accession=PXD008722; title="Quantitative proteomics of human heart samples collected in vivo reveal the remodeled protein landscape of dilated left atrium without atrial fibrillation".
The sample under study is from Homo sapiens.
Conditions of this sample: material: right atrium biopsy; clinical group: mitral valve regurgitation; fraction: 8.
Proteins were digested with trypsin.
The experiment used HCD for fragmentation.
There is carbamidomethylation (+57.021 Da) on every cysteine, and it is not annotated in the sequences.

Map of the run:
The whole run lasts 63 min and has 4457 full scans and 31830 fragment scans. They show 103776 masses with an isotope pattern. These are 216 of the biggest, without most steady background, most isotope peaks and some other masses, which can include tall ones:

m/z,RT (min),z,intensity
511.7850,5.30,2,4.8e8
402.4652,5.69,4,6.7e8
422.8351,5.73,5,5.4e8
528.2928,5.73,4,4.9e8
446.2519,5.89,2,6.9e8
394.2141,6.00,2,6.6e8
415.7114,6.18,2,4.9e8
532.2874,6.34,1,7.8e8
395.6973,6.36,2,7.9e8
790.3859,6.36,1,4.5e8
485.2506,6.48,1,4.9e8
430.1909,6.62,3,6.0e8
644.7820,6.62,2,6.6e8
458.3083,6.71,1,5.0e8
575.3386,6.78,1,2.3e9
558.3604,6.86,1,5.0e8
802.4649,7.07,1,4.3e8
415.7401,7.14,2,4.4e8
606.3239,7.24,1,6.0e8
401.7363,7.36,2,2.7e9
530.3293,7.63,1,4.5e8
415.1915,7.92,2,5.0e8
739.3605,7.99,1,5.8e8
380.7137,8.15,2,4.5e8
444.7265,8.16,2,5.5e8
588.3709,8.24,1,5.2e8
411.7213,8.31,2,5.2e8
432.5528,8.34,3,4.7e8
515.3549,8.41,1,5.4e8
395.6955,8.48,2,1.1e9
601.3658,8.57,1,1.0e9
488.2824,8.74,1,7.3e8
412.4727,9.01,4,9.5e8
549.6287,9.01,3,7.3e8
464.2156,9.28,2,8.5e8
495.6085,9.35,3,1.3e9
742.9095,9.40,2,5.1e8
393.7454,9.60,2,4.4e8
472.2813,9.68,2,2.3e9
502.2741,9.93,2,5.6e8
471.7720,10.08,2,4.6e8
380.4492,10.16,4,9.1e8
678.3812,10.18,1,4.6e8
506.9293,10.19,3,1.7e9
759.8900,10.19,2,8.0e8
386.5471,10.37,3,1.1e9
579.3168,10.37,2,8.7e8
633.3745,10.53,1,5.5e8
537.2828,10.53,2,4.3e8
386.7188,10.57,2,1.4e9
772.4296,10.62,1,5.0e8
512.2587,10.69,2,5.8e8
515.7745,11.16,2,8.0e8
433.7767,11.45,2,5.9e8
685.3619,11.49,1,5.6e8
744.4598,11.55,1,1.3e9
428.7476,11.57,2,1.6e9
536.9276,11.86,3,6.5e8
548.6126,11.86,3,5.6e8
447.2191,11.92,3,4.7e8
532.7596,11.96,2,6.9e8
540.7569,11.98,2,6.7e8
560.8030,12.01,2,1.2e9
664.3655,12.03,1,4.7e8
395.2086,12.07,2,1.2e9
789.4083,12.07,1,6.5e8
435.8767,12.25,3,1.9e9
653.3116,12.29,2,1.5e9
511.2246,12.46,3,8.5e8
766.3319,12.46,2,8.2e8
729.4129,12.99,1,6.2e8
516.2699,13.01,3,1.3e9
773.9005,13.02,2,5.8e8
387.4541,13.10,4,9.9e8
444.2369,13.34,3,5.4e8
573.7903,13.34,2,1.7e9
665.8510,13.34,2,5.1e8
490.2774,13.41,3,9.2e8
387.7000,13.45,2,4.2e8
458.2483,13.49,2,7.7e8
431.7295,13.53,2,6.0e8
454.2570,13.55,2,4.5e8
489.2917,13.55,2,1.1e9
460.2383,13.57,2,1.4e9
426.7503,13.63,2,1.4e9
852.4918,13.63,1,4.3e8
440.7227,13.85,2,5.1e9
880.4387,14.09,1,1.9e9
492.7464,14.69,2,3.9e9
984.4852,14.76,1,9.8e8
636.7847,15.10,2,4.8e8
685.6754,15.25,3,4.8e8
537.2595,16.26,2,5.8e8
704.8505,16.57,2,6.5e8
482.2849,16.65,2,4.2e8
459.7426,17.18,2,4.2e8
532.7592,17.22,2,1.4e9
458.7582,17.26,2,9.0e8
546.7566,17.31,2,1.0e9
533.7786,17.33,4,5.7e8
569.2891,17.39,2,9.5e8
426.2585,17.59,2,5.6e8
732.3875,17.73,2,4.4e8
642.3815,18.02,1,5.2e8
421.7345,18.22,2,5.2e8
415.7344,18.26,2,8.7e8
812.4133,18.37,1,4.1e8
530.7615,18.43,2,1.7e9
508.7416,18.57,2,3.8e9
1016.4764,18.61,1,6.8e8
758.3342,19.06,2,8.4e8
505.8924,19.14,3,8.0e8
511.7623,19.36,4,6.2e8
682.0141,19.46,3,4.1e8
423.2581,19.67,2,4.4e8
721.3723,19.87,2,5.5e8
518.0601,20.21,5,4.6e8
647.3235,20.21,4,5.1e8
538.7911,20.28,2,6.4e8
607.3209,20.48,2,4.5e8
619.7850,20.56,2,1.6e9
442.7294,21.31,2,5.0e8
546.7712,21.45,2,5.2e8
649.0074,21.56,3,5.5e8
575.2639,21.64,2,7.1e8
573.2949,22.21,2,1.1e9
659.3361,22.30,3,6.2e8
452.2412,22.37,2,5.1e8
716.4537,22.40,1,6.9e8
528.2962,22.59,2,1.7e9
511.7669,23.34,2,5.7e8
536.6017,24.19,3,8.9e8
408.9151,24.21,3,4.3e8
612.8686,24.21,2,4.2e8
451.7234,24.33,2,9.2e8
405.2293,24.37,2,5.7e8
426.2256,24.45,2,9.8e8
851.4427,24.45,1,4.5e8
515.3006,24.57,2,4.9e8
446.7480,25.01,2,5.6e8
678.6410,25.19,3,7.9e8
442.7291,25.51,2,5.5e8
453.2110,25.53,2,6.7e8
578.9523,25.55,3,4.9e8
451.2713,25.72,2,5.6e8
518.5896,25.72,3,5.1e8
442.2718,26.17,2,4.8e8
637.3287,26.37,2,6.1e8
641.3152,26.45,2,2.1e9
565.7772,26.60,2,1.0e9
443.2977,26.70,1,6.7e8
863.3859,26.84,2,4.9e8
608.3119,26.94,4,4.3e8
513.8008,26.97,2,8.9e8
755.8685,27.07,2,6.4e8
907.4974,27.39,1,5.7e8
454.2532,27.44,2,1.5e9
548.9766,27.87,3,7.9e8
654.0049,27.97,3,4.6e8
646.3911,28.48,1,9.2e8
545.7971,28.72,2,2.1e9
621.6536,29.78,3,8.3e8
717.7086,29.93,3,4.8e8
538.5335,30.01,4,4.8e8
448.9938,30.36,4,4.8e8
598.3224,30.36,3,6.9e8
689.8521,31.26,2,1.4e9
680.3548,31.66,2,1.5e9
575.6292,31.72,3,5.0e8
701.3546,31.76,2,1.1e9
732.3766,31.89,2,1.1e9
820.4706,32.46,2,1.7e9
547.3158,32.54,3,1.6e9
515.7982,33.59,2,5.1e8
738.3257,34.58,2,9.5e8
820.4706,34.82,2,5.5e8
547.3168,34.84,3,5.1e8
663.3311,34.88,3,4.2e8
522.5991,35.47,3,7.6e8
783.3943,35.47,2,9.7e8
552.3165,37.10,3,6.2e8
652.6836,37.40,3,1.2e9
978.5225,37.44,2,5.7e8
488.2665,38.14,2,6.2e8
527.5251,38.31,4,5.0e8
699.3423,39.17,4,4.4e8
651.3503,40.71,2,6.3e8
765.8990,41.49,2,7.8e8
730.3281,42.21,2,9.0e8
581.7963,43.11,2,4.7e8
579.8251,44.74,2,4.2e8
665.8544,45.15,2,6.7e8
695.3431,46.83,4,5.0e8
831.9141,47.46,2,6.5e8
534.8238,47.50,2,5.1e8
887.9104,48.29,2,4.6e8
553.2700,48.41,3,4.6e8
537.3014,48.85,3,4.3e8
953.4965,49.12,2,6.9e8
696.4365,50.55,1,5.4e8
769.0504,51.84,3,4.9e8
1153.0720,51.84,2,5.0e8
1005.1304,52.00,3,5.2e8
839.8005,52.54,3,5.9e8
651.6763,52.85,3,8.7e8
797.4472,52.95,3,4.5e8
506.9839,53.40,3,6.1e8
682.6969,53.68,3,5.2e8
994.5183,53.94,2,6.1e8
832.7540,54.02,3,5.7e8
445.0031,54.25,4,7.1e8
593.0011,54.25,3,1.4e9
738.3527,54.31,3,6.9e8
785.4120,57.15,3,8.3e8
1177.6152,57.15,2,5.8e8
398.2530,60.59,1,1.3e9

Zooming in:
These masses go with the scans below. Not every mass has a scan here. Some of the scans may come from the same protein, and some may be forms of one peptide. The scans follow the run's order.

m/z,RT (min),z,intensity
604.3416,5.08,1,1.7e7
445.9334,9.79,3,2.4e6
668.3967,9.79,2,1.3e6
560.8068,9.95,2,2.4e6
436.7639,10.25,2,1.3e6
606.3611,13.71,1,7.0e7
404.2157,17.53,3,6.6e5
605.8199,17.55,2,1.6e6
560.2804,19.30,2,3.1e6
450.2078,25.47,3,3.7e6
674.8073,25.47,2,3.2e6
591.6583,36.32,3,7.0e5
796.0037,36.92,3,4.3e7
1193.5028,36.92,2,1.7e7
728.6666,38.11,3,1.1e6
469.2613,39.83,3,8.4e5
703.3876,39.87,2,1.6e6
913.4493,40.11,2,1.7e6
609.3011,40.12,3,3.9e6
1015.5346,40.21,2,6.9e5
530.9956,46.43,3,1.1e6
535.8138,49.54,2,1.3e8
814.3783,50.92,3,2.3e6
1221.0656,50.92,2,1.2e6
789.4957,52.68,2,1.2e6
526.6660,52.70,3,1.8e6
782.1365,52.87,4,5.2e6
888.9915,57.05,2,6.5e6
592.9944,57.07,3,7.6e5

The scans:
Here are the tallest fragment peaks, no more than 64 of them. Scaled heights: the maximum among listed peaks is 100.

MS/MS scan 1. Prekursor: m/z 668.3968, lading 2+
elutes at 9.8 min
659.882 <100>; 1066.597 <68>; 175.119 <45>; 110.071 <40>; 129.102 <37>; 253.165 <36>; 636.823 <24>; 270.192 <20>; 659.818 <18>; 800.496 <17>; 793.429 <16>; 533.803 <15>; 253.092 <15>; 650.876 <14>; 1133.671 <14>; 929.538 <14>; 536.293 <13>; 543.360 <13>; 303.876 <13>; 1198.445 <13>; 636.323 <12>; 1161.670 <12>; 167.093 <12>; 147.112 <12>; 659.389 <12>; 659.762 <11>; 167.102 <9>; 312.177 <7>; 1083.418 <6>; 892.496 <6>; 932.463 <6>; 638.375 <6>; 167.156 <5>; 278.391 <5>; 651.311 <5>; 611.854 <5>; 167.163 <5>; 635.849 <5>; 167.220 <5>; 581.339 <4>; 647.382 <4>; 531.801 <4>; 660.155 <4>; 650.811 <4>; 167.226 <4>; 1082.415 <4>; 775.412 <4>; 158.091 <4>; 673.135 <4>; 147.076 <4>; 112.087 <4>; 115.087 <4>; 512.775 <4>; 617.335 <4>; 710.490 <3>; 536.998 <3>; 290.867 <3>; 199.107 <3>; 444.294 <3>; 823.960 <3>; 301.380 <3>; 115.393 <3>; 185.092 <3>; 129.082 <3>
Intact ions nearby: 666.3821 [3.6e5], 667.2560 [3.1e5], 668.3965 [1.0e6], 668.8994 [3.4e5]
Labelled peaks: H immonium = 110.07; R-NH3 immonium = 112.09; y1-NH3 = 158.09; y1 = 175.12; b2-NH3 = 253.17; b2 = 270.19; y4 = 444.29; b9 2+ = 531.80; y9 2+ = 533.80; b4 = 536.29; y5 = 543.36; b10 2+ = 581.34; y10 2+ = 611.85; precursor-H2O 2+ = 659.39; precursor-NH3 2+ = 659.88; b6-H2O = 775.41; b6 = 793.43; y7 = 800.50; b7 = 892.50; y8 = 929.54; y9 = 1066.60; a10 = 1133.67; b10 = 1161.67
ID: LRHEKEVLGVR
Estimated probability: 99%
From: GRIP1-associated protein 1 (GRIPAP1, Q4V328)

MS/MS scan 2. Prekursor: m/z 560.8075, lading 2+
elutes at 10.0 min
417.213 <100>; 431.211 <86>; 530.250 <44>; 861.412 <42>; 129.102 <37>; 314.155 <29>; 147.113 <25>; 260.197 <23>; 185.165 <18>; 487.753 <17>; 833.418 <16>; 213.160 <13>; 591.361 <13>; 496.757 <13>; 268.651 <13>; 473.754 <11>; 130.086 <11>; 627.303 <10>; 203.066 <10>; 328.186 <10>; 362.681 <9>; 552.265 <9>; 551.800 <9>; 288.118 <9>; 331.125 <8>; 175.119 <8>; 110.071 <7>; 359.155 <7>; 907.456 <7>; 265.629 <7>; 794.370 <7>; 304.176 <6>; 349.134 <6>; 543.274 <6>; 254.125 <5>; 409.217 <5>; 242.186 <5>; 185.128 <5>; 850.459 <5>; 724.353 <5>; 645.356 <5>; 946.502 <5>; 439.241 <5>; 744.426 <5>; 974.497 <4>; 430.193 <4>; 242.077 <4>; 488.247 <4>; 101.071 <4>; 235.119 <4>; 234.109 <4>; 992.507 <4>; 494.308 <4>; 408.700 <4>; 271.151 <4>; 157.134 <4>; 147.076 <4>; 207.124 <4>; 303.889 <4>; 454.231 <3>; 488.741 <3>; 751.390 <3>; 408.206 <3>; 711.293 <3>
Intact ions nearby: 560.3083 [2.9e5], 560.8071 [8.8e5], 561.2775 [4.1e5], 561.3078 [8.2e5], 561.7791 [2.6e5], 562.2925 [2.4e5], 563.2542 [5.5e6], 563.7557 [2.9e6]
Labelled peaks: H immonium = 110.07; y1-H2O = 129.10; y1-NH3 = 130.09; y1 = 147.11; internal PH-CO = 207.12; internal PH = 235.12; y2-H2O = 242.19; b2-NH3 = 254.13; y2 = 260.20; b4 2+ = 265.63; b2 = 271.15; b5 2+ = 314.16; b6 2+ = 362.68; b7 2+ = 431.21; b8 2+ = 487.75; y4 = 494.31; b4 = 530.25; precursor-H2O 2+ = 551.80; y5 = 591.36; b5 = 627.30; b6 = 724.35; y6 = 751.39; a7 = 833.42; y7 = 850.46; b7 = 861.41; a8 = 946.50; b8 = 974.50
ID: NRVCPPHLK
Estimated probability: 99%
From: Nuclear mitotic apparatus protein 1 (NUMA1, Q14980)

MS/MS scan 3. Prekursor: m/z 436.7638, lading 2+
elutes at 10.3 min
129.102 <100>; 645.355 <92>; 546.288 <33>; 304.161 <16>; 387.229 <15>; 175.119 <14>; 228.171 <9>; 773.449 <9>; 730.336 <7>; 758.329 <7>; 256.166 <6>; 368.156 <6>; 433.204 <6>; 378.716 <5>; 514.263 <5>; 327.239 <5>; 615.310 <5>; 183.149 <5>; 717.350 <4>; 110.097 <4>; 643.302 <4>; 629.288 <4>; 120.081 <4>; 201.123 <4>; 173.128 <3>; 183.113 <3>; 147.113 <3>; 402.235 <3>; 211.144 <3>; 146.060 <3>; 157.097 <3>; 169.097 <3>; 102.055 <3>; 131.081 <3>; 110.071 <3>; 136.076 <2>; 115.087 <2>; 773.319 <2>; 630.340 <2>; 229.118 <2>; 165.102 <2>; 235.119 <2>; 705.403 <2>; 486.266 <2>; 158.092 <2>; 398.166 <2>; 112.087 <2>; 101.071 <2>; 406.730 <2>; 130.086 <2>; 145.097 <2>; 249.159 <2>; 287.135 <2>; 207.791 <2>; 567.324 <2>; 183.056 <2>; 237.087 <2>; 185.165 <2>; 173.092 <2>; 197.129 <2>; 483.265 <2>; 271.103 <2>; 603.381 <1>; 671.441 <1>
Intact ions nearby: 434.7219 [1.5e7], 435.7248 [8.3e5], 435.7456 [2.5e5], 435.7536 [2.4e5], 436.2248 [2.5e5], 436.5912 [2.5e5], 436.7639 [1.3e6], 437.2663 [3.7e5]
Labelled peaks: E immonium = 102.06; R-NH3 immonium = 112.09; y1-NH3 = 158.09; y1 = 175.12; b2-NH3 = 211.14; b2 = 228.17; y2-NH3 = 287.14; y2 = 304.16; b3 = 327.24; y6-NH3 2+ = 378.72; y6 2+ = 387.23; y3 = 433.20; y4 = 546.29; y5 = 645.36; y6 = 773.45
ID: VKVLEER
Estimated probability: 99%
From: Nuclear mitotic apparatus protein 1 (NUMA1, Q14980)

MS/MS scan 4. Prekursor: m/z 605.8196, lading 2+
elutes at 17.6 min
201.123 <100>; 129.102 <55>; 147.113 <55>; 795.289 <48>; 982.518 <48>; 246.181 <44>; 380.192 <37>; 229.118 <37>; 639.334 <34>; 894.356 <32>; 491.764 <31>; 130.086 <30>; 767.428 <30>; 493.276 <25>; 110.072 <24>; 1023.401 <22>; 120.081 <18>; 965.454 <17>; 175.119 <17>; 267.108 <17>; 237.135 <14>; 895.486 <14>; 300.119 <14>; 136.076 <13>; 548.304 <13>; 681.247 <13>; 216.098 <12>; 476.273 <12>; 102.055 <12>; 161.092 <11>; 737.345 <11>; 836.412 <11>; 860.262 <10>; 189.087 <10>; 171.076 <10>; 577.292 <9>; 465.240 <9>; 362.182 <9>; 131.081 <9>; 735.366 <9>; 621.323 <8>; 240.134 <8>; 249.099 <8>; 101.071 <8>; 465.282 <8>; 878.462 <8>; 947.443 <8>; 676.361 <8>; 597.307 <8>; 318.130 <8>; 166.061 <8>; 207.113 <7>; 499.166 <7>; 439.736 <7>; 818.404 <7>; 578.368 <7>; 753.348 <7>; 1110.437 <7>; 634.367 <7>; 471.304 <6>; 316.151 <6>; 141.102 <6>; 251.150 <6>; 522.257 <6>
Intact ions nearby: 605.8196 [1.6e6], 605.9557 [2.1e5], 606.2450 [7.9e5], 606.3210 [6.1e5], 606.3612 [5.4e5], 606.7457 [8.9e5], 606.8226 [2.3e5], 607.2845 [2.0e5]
Labelled peaks: Q immonium = 101.07; E immonium = 102.06; y1-H2O = 129.10; y1-NH3 = 130.09; Y immonium = 136.08; y1 = 147.11; a2 = 201.12; internal SQ = 216.10; b2 = 229.12; y2 = 246.18; b3 = 316.15; y7-NH3 2+ = 439.74; y4 = 476.27; y8 2+ = 491.76; internal KYTE = 522.26; y9 2+ = 548.30; precursor-NH3 2+ = 597.31; y5-H2O = 621.32; y5 = 639.33; b6 = 735.37; y6 = 767.43; b7-H2O = 818.40; b7 = 836.41; y7-NH3 = 878.46; y7 = 895.49; b8-H2O = 947.44; b8 = 965.45; y8 = 982.52
ID: DLSQKYTEVK
Estimated probability: 99%
From: Uveal autoantigen with coiled-coil domains and ankyrin repeats (UACA, Q9BZF9)

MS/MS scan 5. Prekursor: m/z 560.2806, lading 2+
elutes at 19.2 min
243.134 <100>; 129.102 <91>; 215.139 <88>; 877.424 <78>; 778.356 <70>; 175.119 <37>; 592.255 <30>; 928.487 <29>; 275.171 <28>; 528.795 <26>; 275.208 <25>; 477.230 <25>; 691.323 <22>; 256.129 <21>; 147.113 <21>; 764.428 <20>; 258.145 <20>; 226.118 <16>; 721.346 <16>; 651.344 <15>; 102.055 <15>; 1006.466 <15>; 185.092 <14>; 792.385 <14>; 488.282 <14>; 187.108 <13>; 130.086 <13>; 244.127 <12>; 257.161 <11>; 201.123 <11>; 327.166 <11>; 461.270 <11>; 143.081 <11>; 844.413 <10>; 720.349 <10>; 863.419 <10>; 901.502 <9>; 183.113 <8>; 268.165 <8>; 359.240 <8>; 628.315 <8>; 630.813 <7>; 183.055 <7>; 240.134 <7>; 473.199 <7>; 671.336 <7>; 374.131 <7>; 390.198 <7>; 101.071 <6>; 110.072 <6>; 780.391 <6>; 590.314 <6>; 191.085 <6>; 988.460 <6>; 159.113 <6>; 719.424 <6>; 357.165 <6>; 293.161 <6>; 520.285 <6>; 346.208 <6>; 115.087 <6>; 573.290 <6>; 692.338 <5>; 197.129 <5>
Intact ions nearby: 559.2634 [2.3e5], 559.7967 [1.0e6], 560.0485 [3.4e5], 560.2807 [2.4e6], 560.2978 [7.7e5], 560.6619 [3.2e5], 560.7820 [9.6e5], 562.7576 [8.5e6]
Labelled peaks: Q immonium = 101.07; E immonium = 102.06; y1-H2O = 129.10; y1-NH3 = 130.09; y1 = 147.11; internal VS-CO = 159.11; internal VS = 187.11; a2 = 215.14; b2 = 243.13; y2-H2O = 257.16; y2-NH3 = 258.15; y2 = 275.17; y3 = 390.20; y4 = 477.23; y5 = 592.26; y6 = 691.32; y7 = 778.36; y8 = 877.42; y9-H2O = 988.46; y9 = 1006.47
ID: LEVSVDSDQK
Estimated probability: 99%
From: Integrin alpha-V (ITGAV, P06756)

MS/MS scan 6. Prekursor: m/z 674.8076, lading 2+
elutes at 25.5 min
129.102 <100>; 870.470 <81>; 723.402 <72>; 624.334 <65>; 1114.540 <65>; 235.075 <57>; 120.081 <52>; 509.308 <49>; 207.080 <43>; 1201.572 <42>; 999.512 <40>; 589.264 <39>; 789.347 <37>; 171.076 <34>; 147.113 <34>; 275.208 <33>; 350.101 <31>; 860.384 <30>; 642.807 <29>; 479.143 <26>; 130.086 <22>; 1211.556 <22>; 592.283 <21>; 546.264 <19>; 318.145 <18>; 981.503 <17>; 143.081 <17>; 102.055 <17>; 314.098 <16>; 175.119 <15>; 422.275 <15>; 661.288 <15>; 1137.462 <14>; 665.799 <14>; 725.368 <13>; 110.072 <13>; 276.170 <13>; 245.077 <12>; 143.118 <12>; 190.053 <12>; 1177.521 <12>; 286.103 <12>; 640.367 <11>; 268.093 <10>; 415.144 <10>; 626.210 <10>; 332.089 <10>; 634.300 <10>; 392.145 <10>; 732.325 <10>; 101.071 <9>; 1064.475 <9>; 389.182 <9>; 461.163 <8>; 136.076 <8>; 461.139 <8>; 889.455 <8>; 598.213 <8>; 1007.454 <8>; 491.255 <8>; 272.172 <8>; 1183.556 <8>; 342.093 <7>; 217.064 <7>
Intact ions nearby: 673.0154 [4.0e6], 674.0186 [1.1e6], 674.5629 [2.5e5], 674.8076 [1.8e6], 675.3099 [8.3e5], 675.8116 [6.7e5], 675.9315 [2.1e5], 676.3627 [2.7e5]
Labelled peaks: E immonium = 102.06; F immonium = 120.08; y1-H2O = 129.10; y1-NH3 = 130.09; y1 = 147.11; b2-CH4SO = 171.08; a2 = 207.08; b2-H2O = 217.06; b2 = 235.08; internal DE = 245.08; y2 = 275.21; internal FK = 276.17; b3-CH4SO = 286.10; b3-H2O = 332.09; b3 = 350.10; internal DEF = 392.15; b4-CH4SO = 415.14; y3 = 422.28; b4 = 479.14; y8-H2O 2+ = 491.26; y4 = 509.31; y10-H2O 2+ = 592.28; a5 = 598.21; y5 = 624.33; b5 = 626.21; precursor-CH4SO 2+ = 642.81; precursor-H2O 2+ = 665.80; y6 = 723.40; y7 = 870.47; y8-H2O = 981.50; y8 = 999.51; y9 = 1114.54; y10-H2O = 1183.56; y10 = 1201.57
ID: M[Oxidation]SDEFVDSFKK
Estimated probability: 99%
From: Bcl2-associated agonist of cell death (BAD, Q92934)

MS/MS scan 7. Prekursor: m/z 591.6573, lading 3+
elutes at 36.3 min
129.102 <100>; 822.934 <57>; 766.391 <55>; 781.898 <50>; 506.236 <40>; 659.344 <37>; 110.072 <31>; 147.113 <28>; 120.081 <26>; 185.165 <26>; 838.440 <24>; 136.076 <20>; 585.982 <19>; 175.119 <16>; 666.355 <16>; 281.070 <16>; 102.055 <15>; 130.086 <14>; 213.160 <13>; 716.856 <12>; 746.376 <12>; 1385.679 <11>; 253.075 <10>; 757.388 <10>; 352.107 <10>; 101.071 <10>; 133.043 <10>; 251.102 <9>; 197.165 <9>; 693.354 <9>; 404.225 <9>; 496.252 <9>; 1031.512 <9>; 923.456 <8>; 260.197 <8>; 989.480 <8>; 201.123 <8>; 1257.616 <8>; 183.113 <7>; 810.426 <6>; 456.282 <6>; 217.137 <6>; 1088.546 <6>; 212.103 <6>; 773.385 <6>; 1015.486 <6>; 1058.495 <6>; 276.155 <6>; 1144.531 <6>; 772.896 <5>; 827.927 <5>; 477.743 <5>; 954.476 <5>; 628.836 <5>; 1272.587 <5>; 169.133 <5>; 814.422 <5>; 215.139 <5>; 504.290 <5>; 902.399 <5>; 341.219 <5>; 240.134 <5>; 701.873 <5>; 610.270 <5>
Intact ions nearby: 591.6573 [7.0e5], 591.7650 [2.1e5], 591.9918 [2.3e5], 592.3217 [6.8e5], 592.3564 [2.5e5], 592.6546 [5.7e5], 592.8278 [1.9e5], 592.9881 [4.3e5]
Labelled peaks: Q immonium = 101.07; E immonium = 102.06; y1-H2O = 129.10; y1-NH3 = 130.09; C(cam) immonium = 133.04; y1 = 147.11; y2 = 260.20; b4 = 456.28; precursor-NH3 3+ = 585.98; b10 2+ = 628.84; y10 2+ = 659.34; b11 2+ = 693.35; y11 2+ = 716.86; b12 2+ = 757.39; y12 2+ = 766.39; y13-NH3 2+ = 814.42; y13 2+ = 822.93
ID: KLVDERECLLEQIK
Estimated probability: 99%
From: Isoform 4 of Leucine-rich repeat flightless-interacting protein 1 (LRRFIP1, Q32MZ4-4)

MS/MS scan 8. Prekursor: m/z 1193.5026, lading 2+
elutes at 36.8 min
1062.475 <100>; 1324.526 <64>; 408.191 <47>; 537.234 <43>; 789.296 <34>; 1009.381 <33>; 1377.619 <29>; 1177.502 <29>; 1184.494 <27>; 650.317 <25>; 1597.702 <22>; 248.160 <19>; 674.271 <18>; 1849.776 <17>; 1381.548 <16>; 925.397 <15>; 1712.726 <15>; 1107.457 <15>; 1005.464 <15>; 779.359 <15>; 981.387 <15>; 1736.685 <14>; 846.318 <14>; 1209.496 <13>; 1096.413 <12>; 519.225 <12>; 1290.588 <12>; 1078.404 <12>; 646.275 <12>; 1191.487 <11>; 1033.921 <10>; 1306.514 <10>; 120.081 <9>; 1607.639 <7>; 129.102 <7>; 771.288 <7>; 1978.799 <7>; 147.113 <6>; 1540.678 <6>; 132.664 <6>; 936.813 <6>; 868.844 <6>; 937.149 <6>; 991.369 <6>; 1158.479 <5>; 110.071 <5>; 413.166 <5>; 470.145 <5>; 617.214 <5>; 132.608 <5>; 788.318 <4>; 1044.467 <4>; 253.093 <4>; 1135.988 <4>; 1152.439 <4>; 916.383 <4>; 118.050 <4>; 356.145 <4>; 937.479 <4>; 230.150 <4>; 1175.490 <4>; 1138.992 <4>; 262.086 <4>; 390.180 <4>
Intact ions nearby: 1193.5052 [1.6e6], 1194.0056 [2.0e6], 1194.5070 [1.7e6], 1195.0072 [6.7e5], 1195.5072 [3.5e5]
Labelled peaks: H immonium = 110.07; F immonium = 120.08; y1-H2O = 129.10; y1 = 147.11; y2-H2O = 230.15; y2 = 248.16; internal HD = 253.09; internal CT = 262.09; internal PEE = 356.15; y3-H2O = 390.18; y3 = 408.19; internal GPEE = 413.17; internal GCHD = 470.15; y4-H2O = 519.23; y4 = 537.23; a6 = 646.28; y5 = 650.32; b6 = 674.27; b7-H2O = 771.29; y6 = 779.36; b7 = 789.30; b8 = 846.32; b16 2+ = 868.84; b17-H2O 2+ = 916.38; a9 = 981.39; b9-H2O = 991.37; b9 = 1009.38; y18 2+ = 1033.92; y9-H2O = 1044.47; y9 = 1062.48; b10-H2O = 1078.40; b10 = 1096.41; y19 2+ = 1107.46; y10 = 1177.50; precursor-H2O 2+ = 1184.49; b11-H2O = 1191.49; b11 = 1209.50; y11 = 1290.59; b12-H2O = 1306.51; b12 = 1324.53; y12 = 1377.62; b13 = 1381.55; y13 = 1540.68; y14 = 1597.70; b15 = 1607.64; y15 = 1712.73; b16 = 1736.69; b17 = 1849.78; b18 = 1978.80
ID: ATFGCHDGYSLDGPEEIECTK
Estimated probability: 99%
From: Beta-2-glycoprotein 1 (APOH, P02749)

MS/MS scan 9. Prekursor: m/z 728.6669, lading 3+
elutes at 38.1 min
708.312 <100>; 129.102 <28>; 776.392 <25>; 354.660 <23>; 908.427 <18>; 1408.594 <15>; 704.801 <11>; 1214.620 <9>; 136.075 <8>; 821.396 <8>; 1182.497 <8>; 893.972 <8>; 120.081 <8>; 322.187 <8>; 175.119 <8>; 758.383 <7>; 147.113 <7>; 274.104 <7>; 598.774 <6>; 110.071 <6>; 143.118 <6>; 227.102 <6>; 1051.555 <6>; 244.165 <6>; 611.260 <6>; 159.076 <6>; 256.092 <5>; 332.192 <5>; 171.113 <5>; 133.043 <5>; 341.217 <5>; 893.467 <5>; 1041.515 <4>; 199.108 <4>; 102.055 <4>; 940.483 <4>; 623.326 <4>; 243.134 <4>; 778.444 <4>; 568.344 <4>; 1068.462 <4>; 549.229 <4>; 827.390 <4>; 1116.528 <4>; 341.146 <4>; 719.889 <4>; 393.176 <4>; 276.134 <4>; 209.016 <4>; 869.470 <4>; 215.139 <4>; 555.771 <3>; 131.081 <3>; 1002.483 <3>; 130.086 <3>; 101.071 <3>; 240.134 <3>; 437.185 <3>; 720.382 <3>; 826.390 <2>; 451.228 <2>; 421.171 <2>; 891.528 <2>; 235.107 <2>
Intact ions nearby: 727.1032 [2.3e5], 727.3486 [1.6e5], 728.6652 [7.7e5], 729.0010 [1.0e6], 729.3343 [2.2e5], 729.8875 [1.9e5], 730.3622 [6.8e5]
Labelled peaks: Q immonium = 101.07; E immonium = 102.06; F immonium = 120.08; a2 = 131.08; C(cam) immonium = 133.04; b2 = 159.08; y1 = 175.12; internal PE-CO = 199.11; internal PE = 227.10; b3-H2O = 256.09; b3 = 274.10; internal FQ = 276.13; y2 = 322.19; internal PEGG = 341.15; y5 2+ = 354.66; a4 = 393.18; b4 = 421.17; y3 = 451.23; b5 = 549.23; y4 = 611.26; y12 2+ = 704.80; y5 = 708.31; b7-H2O = 758.38; b7 = 776.39; y6 = 821.40; y7 = 908.43; b9 = 1002.48; y8 = 1068.46; b11 = 1116.53; y10 = 1182.50; y12 = 1408.59
ID: ASDFQKVPEGGCSLPCEFR
Estimated probability: 99%
From: NFX1-type zinc finger-containing protein 1 (ZNFX1, Q9P2E3)

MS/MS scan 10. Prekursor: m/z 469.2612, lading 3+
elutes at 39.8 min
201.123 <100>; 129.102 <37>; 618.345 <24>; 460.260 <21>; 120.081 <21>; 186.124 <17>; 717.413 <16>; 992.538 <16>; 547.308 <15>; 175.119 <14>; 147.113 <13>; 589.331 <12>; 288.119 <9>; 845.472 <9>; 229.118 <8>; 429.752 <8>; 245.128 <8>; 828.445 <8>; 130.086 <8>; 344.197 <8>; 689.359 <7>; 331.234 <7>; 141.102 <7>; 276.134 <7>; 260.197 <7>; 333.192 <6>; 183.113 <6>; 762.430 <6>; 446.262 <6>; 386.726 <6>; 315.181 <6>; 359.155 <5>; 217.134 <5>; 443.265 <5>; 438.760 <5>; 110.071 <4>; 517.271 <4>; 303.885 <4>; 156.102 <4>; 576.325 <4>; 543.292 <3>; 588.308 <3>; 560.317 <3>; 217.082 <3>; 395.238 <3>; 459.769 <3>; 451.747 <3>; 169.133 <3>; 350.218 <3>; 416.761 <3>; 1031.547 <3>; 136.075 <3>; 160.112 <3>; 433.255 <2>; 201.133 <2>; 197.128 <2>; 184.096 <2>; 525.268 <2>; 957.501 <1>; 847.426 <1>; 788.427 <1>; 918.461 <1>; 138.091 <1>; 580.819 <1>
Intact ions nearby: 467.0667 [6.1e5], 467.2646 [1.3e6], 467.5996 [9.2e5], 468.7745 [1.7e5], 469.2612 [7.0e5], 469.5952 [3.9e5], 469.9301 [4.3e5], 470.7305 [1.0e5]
Labelled peaks: F immonium = 120.08; y1-H2O = 129.10; y1-NH3 = 130.09; y1 = 147.11; internal GK = 186.12; a2 = 201.12; internal TD = 217.08; b2 = 229.12; y2 = 260.20; internal FQ = 276.13; internal ATD = 288.12; y3 = 331.23; internal GKF = 333.19; internal ATDA = 359.16; y4 = 446.26; b5-H2O = 543.29; y5 = 547.31; y11-NH3 2+ = 580.82; y11 2+ = 589.33; y6 = 618.35; b6 = 689.36; y7 = 717.41; b7 = 788.43; y8-NH3 = 828.45; y8 = 845.47; y9 = 992.54
ID: DLGKFQVATDALK
Estimated probability: 99%
From: Nuclear mitotic apparatus protein 1 (NUMA1, Q14980)

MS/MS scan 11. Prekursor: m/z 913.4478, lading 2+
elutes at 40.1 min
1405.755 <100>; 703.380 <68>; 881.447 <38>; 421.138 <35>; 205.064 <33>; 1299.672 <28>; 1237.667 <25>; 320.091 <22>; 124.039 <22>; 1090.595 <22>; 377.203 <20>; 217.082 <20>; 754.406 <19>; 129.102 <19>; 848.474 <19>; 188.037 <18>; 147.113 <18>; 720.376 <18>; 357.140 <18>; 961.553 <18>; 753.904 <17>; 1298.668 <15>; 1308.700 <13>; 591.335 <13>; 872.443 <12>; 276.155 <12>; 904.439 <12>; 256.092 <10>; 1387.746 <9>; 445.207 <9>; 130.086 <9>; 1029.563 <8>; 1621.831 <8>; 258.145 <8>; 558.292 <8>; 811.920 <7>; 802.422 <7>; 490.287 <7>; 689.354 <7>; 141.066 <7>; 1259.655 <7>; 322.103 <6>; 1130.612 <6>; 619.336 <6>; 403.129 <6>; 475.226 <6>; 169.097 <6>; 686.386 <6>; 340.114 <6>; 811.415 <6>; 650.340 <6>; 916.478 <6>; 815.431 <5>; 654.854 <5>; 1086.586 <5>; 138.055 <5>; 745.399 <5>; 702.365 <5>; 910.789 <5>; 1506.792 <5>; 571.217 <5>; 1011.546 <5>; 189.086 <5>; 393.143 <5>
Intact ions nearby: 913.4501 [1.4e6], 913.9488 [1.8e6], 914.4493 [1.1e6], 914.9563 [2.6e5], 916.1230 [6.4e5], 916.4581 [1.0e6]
Labelled peaks: y1-H2O = 129.10; y1-NH3 = 130.09; b2-CH4SO = 141.07; y1 = 147.11; internal PA = 169.10; internal DT-CO = 189.09; b2 = 205.06; internal DT = 217.08; b3-CH4SO = 256.09; y2-H2O = 258.15; y2 = 276.16; b3 = 320.09; b4-CH4SO = 357.14; y3 = 377.20; a4 = 393.14; b4-H2O = 403.13; b4 = 421.14; internal PAFE = 445.21; y4 = 490.29; internal PAFEL = 558.29; b6-H2O = 571.22; y5 = 591.34; y10 2+ = 619.34; y11 2+ = 654.85; internal PAFELK = 686.39; y6-H2O = 702.37; y12 2+ = 703.38; y6 = 720.38; y13 2+ = 753.90; y13 2+ iso1 = 754.41; y14 2+ = 811.42; y14 2+ iso1 = 811.92; y7 = 848.47; precursor-CH4SO 2+ = 881.45; precursor-H2O 2+ = 904.44; y8 = 961.55; y9 = 1090.60; y10 = 1237.67; y11 = 1308.70; y12-H2O = 1387.75; y12 = 1405.76; y13 = 1506.79; y14 = 1621.83
ID: GM[Oxidation]DTPAFELKETLTEK
Estimated probability: 99%
From: Histidine--tRNA ligase, mitochondrial (HARS2, P49590)

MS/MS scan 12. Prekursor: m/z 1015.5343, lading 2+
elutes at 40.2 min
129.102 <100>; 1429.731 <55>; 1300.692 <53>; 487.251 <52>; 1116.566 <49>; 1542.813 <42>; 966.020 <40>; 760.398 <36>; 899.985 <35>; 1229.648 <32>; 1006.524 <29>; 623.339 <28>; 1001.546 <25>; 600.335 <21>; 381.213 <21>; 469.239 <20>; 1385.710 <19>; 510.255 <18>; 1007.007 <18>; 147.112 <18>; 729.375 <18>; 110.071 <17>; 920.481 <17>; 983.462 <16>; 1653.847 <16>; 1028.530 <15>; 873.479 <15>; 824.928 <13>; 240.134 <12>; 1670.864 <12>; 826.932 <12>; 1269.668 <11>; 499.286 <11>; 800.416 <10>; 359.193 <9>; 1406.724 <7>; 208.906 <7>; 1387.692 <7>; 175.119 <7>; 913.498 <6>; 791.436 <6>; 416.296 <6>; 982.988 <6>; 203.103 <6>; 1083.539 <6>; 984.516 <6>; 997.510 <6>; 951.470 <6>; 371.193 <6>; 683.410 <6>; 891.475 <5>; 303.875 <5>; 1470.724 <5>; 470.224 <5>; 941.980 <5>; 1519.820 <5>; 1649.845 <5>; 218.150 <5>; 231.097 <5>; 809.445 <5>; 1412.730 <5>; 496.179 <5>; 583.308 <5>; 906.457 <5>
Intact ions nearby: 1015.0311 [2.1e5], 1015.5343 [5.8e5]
Labelled peaks: H immonium = 110.07; y1-H2O = 129.10; y1 = 147.11; a2 = 203.10; y2 = 218.15; b2 = 231.10; b3 = 359.19; internal QLE = 371.19; y3 = 381.21; b4-H2O = 469.24; b4-NH3 = 470.22; b4 = 487.25; internal EKQL = 499.29; y4 = 510.26; b5-NH3 = 583.31; b5 = 600.34; y5 = 623.34; b6 = 729.38; y6 = 760.40; b7 = 800.42; b14 2+ = 824.93; y14-H2O 2+ = 826.93; y7 = 873.48; y15-NH3 2+ = 891.48; y15 2+ = 899.99; b15 2+ = 906.46; b8 = 913.50; b16 2+ = 941.98; y8-NH3 = 984.52; y8 = 1001.55; precursor-NH3 2+ = 1006.52; b9 = 1028.53; y9 = 1116.57; y10 = 1229.65; b11 = 1269.67; y11 = 1300.69; b12 = 1406.72; y12 = 1429.73; b13 = 1519.82; y13 = 1542.81; y14-NH3 = 1653.85; y14 = 1670.86
ID: TEKQLEAIDQLHLEYAK isolated at M+1
Estimated probability: 99%
From: Alpha-actinin-4 (ACTN4, O43707)

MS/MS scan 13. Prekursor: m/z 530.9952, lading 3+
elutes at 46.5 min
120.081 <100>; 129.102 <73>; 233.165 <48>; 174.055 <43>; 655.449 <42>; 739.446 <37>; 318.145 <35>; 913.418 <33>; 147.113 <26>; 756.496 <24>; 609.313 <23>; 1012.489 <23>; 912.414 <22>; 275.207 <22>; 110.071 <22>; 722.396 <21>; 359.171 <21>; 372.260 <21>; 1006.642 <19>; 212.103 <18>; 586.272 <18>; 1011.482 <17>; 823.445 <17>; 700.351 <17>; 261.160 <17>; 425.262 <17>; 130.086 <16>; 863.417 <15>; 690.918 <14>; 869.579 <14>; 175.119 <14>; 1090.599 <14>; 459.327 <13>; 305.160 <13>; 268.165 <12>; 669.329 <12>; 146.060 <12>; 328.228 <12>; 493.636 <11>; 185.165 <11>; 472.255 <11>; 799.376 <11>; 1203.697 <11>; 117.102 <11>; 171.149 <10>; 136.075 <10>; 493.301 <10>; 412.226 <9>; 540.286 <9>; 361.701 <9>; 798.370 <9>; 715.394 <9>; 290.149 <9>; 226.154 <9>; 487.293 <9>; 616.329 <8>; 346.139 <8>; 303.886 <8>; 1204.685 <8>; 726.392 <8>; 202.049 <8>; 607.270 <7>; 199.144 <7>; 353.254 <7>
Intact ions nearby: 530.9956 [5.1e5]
Labelled peaks: H immonium = 110.07; F immonium = 120.08; y1-H2O = 129.10; y1-NH3 = 130.09; y1 = 147.11; internal PVA = 268.17; y2 = 275.21; y6 2+ = 328.23; internal PNF = 359.17; b6 2+ = 361.70; y4 = 459.33; b4 = 472.26; y13 3+ = 493.30; y13 3+ iso1 = 493.64; internal PNFLH = 609.31; y6 = 655.45; y12 2+ = 690.92; b6 = 722.40; y13 2+ = 739.45; y7 = 756.50; y8 = 869.58; y9 = 1006.64
ID: IPNFLHLTPVAIKK
Estimated probability: 99%
From: Small ribosomal subunit protein mS35 (MRPS35, P82673)

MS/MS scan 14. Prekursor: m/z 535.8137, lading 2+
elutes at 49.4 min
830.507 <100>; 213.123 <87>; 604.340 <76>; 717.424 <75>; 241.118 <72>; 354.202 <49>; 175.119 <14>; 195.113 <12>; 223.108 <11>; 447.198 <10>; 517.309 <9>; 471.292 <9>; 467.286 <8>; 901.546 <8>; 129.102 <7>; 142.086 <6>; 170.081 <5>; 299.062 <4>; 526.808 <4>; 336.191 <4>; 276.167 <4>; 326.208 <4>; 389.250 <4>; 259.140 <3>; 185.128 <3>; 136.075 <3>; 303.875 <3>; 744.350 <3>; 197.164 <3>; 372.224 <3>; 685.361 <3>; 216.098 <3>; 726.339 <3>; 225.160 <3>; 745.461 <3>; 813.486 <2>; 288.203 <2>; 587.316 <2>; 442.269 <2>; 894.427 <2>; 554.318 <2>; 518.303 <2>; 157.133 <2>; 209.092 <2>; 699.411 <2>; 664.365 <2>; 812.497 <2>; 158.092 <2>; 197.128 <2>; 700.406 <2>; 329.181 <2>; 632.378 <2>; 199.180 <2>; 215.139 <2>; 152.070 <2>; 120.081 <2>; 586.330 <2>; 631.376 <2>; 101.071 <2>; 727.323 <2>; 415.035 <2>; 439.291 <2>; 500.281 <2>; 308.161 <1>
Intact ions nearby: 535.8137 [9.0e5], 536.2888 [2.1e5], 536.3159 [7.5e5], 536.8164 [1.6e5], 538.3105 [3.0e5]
Labelled peaks: nothing assigned
ID: no reliable match

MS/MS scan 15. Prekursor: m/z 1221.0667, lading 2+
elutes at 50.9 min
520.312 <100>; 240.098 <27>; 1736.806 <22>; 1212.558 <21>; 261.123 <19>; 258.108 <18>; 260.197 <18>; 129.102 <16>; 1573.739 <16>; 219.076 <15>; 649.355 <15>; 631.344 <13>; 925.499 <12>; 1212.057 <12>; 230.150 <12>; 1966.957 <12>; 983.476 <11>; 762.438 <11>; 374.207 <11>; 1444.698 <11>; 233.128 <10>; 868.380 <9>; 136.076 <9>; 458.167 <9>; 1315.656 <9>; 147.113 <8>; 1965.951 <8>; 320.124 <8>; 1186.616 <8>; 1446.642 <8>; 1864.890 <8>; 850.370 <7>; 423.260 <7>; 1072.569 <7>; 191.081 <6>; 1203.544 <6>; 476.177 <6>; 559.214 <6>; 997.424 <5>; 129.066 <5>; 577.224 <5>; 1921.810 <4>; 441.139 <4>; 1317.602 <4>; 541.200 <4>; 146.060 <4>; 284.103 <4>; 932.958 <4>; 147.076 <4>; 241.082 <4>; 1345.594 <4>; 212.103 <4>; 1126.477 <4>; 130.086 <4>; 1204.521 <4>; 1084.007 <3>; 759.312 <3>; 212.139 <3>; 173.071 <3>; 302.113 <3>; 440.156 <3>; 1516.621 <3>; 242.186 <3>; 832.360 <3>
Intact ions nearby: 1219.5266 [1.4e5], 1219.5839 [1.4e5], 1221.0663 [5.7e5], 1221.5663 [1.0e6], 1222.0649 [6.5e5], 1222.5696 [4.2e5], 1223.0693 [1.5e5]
Labelled peaks: y1-H2O = 129.10; y1-NH3 = 130.09; Y immonium = 136.08; y1 = 147.11; internal TK-H2O = 212.14; internal TK = 230.15; internal PY-CO = 233.13; b2-H2O = 240.10; b2-NH3 = 241.08; y2-H2O = 242.19; b2 = 258.11; y2 = 260.20; internal PY = 261.12; internal W[Dioxidation]T-H2O = 302.11; internal W[Dioxidation]T = 320.12; internal PYL = 374.21; y3 = 423.26; b3-H2O = 458.17; b3 = 476.18; y4 = 520.31; b4-H2O = 559.21; b4 = 577.22; y5-H2O = 631.34; y5 = 649.36; y6 = 762.44; b6-H2O = 850.37; b6 = 868.38; y7 = 925.50; y14 2+ = 932.96; y15 2+ = 983.48; b7 = 997.42; y8 = 1072.57; y16-NH3 2+ = 1084.01; b8 = 1126.48; y9 = 1186.62; precursor-H2O 2+ = 1212.06; precursor-NH3 2+ = 1212.56; y10 = 1315.66; y11 = 1444.70; b11 = 1516.62; y12 = 1573.74; y13 = 1736.81; y14 = 1864.89; b14 = 1921.81; y15 = 1965.95; y15 iso1 = 1966.96
ID: EQW[Dioxidation]TKYEEENFYLEPYLK
Estimated probability: 90%
From: Cytochrome b-c1 complex subunit 7 (UQCRB, P14927)

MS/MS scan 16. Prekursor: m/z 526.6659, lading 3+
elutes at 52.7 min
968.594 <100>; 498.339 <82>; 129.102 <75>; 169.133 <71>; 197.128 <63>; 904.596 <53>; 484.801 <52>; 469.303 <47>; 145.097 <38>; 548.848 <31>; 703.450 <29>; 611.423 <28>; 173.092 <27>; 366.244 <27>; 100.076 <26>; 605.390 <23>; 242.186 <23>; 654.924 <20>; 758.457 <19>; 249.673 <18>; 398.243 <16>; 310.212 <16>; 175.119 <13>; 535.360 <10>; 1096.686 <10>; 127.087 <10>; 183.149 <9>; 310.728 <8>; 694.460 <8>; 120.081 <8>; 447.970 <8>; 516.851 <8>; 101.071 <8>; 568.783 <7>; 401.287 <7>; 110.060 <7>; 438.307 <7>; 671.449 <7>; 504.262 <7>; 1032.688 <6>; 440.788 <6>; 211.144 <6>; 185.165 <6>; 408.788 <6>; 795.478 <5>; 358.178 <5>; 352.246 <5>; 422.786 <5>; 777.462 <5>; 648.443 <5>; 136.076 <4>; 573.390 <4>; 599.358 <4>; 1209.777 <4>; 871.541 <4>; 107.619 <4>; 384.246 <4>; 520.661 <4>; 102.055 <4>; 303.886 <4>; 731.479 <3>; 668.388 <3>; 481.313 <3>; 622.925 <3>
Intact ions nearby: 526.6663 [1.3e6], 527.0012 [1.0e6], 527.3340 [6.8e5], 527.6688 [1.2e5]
Labelled peaks: a2 = 145.10; internal PV-CO = 169.13; b2 = 173.09; y1 = 175.12; internal PI-CO = 183.15; internal PV = 197.13; internal PI = 211.14; internal IK = 242.19; y4 2+ = 249.67; internal PVI = 310.21; internal PIM[Oxidation] = 358.18; y3 = 401.29; internal PVIK = 438.31; y12 3+ = 469.30; y4-NH3 = 481.31; y8 2+ = 484.80; y4 = 498.34; y9-CH4SO 2+ = 516.85; precursor-H2O 3+ = 520.66; internal PVIKP = 535.36; y9 2+ = 548.85; y10-CH4SO 2+ = 573.39; y10 2+ = 605.39; y5 = 611.42; y11-CH4SO 2+ = 622.93; internal PVIKPI = 648.44; y11 2+ = 654.92; y12-CH4SO 2+ = 671.45; y6-CH4SO = 694.46; y12 2+ = 703.45; y6 = 758.46; y7 = 871.54; y8-CH4SO = 904.60; y8 = 968.59; y9-CH4SO = 1032.69; y9 = 1096.69; y10 = 1209.78
ID: ATPVIKPIM[Oxidation]LPLLR
Estimated probability: 99%
From: Cardiac-enriched FHL2-interacting protein (CEFIP, Q711Q0)

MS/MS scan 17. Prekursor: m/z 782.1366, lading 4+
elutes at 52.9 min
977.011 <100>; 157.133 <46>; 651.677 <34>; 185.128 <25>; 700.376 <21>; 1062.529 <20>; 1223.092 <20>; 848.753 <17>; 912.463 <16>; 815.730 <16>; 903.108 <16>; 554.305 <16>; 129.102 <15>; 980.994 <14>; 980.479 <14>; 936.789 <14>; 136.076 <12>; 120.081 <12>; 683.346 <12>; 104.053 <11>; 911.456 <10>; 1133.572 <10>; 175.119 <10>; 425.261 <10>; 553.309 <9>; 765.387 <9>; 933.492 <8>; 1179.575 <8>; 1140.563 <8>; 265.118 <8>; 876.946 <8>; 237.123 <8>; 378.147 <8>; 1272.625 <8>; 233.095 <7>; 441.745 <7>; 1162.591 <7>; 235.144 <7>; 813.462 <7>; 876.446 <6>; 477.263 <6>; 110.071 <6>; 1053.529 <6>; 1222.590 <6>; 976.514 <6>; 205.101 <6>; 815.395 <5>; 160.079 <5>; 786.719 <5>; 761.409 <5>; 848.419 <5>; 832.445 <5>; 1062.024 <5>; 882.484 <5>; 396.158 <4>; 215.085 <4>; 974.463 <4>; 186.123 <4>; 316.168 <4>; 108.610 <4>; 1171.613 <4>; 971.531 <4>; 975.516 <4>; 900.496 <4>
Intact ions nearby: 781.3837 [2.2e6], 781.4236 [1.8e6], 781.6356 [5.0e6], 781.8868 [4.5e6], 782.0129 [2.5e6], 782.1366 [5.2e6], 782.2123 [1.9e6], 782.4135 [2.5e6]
Labelled peaks: M immonium = 104.05; H immonium = 110.07; F immonium = 120.08; y1-H2O = 129.10; Y immonium = 136.08; a2 = 157.13; b2 = 185.13; b3 = 316.17; internal MTY-H2O = 378.15; internal MTY = 396.16; y6 = 761.41; y22 3+ = 815.40; y22 3+ iso1 = 815.73; y7 = 832.45; y23 3+ = 848.42; y23 3+ iso1 = 848.75; y16 2+ = 876.45; y16 2+ iso1 = 876.95; y8 = 933.49; y19 2+ = 1062.02; y9 = 1062.53; y10 = 1133.57; y22 2+ = 1222.59; y22 2+ iso1 = 1223.09
ID: AIMTYVSSFYHAFSGAQKAETAANRICK isolated at M+3
Estimated probability: 85%
From: Alpha-actinin-4 (ACTN4, O43707) (or a close relative)

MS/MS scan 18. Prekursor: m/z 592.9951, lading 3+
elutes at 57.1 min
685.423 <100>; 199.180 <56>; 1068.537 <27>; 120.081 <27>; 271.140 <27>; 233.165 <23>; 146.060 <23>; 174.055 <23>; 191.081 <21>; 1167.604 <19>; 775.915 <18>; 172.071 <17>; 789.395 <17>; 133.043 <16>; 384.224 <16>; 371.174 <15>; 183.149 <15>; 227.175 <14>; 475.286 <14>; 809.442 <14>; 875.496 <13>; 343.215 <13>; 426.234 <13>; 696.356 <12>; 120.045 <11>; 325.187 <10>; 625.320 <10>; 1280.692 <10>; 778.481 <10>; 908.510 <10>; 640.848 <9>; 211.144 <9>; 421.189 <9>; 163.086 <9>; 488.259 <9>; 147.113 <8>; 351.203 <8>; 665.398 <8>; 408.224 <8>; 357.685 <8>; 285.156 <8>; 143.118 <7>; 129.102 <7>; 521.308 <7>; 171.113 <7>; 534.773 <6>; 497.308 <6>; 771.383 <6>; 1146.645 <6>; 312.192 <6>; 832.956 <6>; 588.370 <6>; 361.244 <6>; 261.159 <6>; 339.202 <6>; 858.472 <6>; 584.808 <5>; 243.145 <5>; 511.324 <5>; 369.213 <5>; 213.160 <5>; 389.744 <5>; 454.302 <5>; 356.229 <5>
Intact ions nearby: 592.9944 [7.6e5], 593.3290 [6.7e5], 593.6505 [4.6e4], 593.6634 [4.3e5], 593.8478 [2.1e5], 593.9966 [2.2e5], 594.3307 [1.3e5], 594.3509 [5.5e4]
Labelled peaks: F immonium = 120.08; y1-H2O = 129.10; C(cam) immonium = 133.04; y1 = 147.11; a2 = 233.17; b2-H2O = 243.15; b2 = 261.16; internal PLT = 312.19; internal PIN = 325.19; y6 2+ = 343.22; y3 = 361.24; internal PLTG = 369.21; internal ICP = 371.17; b3 = 421.19; internal PINT = 426.23; y4 = 475.29; y5 = 588.37; y6 = 685.42; b7-H2O = 771.38; b7 = 789.40; y7-NH3 = 858.47; y7 = 875.50; y10 = 1146.65
ID: FICPLTGLW[Trp->Kynurenin]PINTLK
Estimated probability: 90%
From: Beta-2-glycoprotein 1 (APOH, P02749)

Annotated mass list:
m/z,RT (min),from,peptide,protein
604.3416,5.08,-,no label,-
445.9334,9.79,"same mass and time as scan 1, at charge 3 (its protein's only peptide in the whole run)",LRHEKEVLGVR,GRIPAP1 (rests on one peptide)
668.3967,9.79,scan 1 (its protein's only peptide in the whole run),LRHEKEVLGVR,GRIPAP1 (rests on one peptide)
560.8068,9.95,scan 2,NRVCPPHLK,NUMA1
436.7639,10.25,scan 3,VKVLEER,NUMA1
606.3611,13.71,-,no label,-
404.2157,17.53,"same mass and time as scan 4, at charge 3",DLSQKYTEVK,UACA
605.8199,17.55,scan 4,DLSQKYTEVK,UACA
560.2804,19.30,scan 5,LEVSVDSDQK,ITGAV
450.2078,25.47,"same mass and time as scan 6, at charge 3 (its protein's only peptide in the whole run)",M[Oxidation]SDEFVDSFKK,BAD (rests on one peptide)
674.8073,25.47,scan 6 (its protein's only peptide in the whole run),M[Oxidation]SDEFVDSFKK,BAD (rests on one peptide)
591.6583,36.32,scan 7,KLVDERECLLEQIK,LRRFIP1
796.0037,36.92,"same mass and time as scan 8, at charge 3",ATFGCHDGYSLDGPEEIECTK,APOH
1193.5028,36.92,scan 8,ATFGCHDGYSLDGPEEIECTK,APOH
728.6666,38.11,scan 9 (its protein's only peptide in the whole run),ASDFQKVPEGGCSLPCEFR,ZNFX1 (rests on one peptide)
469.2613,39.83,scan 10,DLGKFQVATDALK,NUMA1
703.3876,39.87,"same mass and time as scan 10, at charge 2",DLGKFQVATDALK,NUMA1
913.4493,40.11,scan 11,GM[Oxidation]DTPAFELKETLTEK,HARS2
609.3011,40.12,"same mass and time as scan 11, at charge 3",GM[Oxidation]DTPAFELKETLTEK,HARS2
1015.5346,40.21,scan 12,TEKQLEAIDQLHLEYAK isolated at M+1,ACTN4
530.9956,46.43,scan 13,IPNFLHLTPVAIKK,MRPS35
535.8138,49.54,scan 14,no label,-
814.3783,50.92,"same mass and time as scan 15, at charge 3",EQW[Dioxidation]TKYEEENFYLEPYLK,UQCRB
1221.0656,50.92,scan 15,EQW[Dioxidation]TKYEEENFYLEPYLK,UQCRB
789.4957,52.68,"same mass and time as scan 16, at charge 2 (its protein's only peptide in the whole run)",ATPVIKPIM[Oxidation]LPLLR,CEFIP (rests on one peptide)
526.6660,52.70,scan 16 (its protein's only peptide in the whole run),ATPVIKPIM[Oxidation]LPLLR,CEFIP (rests on one peptide)
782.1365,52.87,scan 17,AIMTYVSSFYHAFSGAQKAETAANRICK isolated at M+3,ACTN4 (or a close relative)
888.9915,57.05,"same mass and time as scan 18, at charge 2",FICPLTGLW[Trp->Kynurenin]PINTLK,APOH
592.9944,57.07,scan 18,FICPLTGLW[Trp->Kynurenin]PINTLK,APOH

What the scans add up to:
- Scans 2, 3 and 10: 3 peptides of Nuclear mitotic apparatus protein 1 (NUMA1, Q14980). These scans cover residues 1517-1523, 1696-1708 and 1927-1935 of its 2115 residues.
- Scans 8 and 18: 2 peptides of Beta-2-glycoprotein 1 (APOH, P02749). These scans cover residues 64-78 and 230-250 of its 345 residues.
- Scans 12 and 17: 2 peptides of Alpha-actinin-4 (ACTN4, O43707). These scans cover residues 256-283 and 519-535 of its 911 residues. 1 of the peptides could also come from a close relative.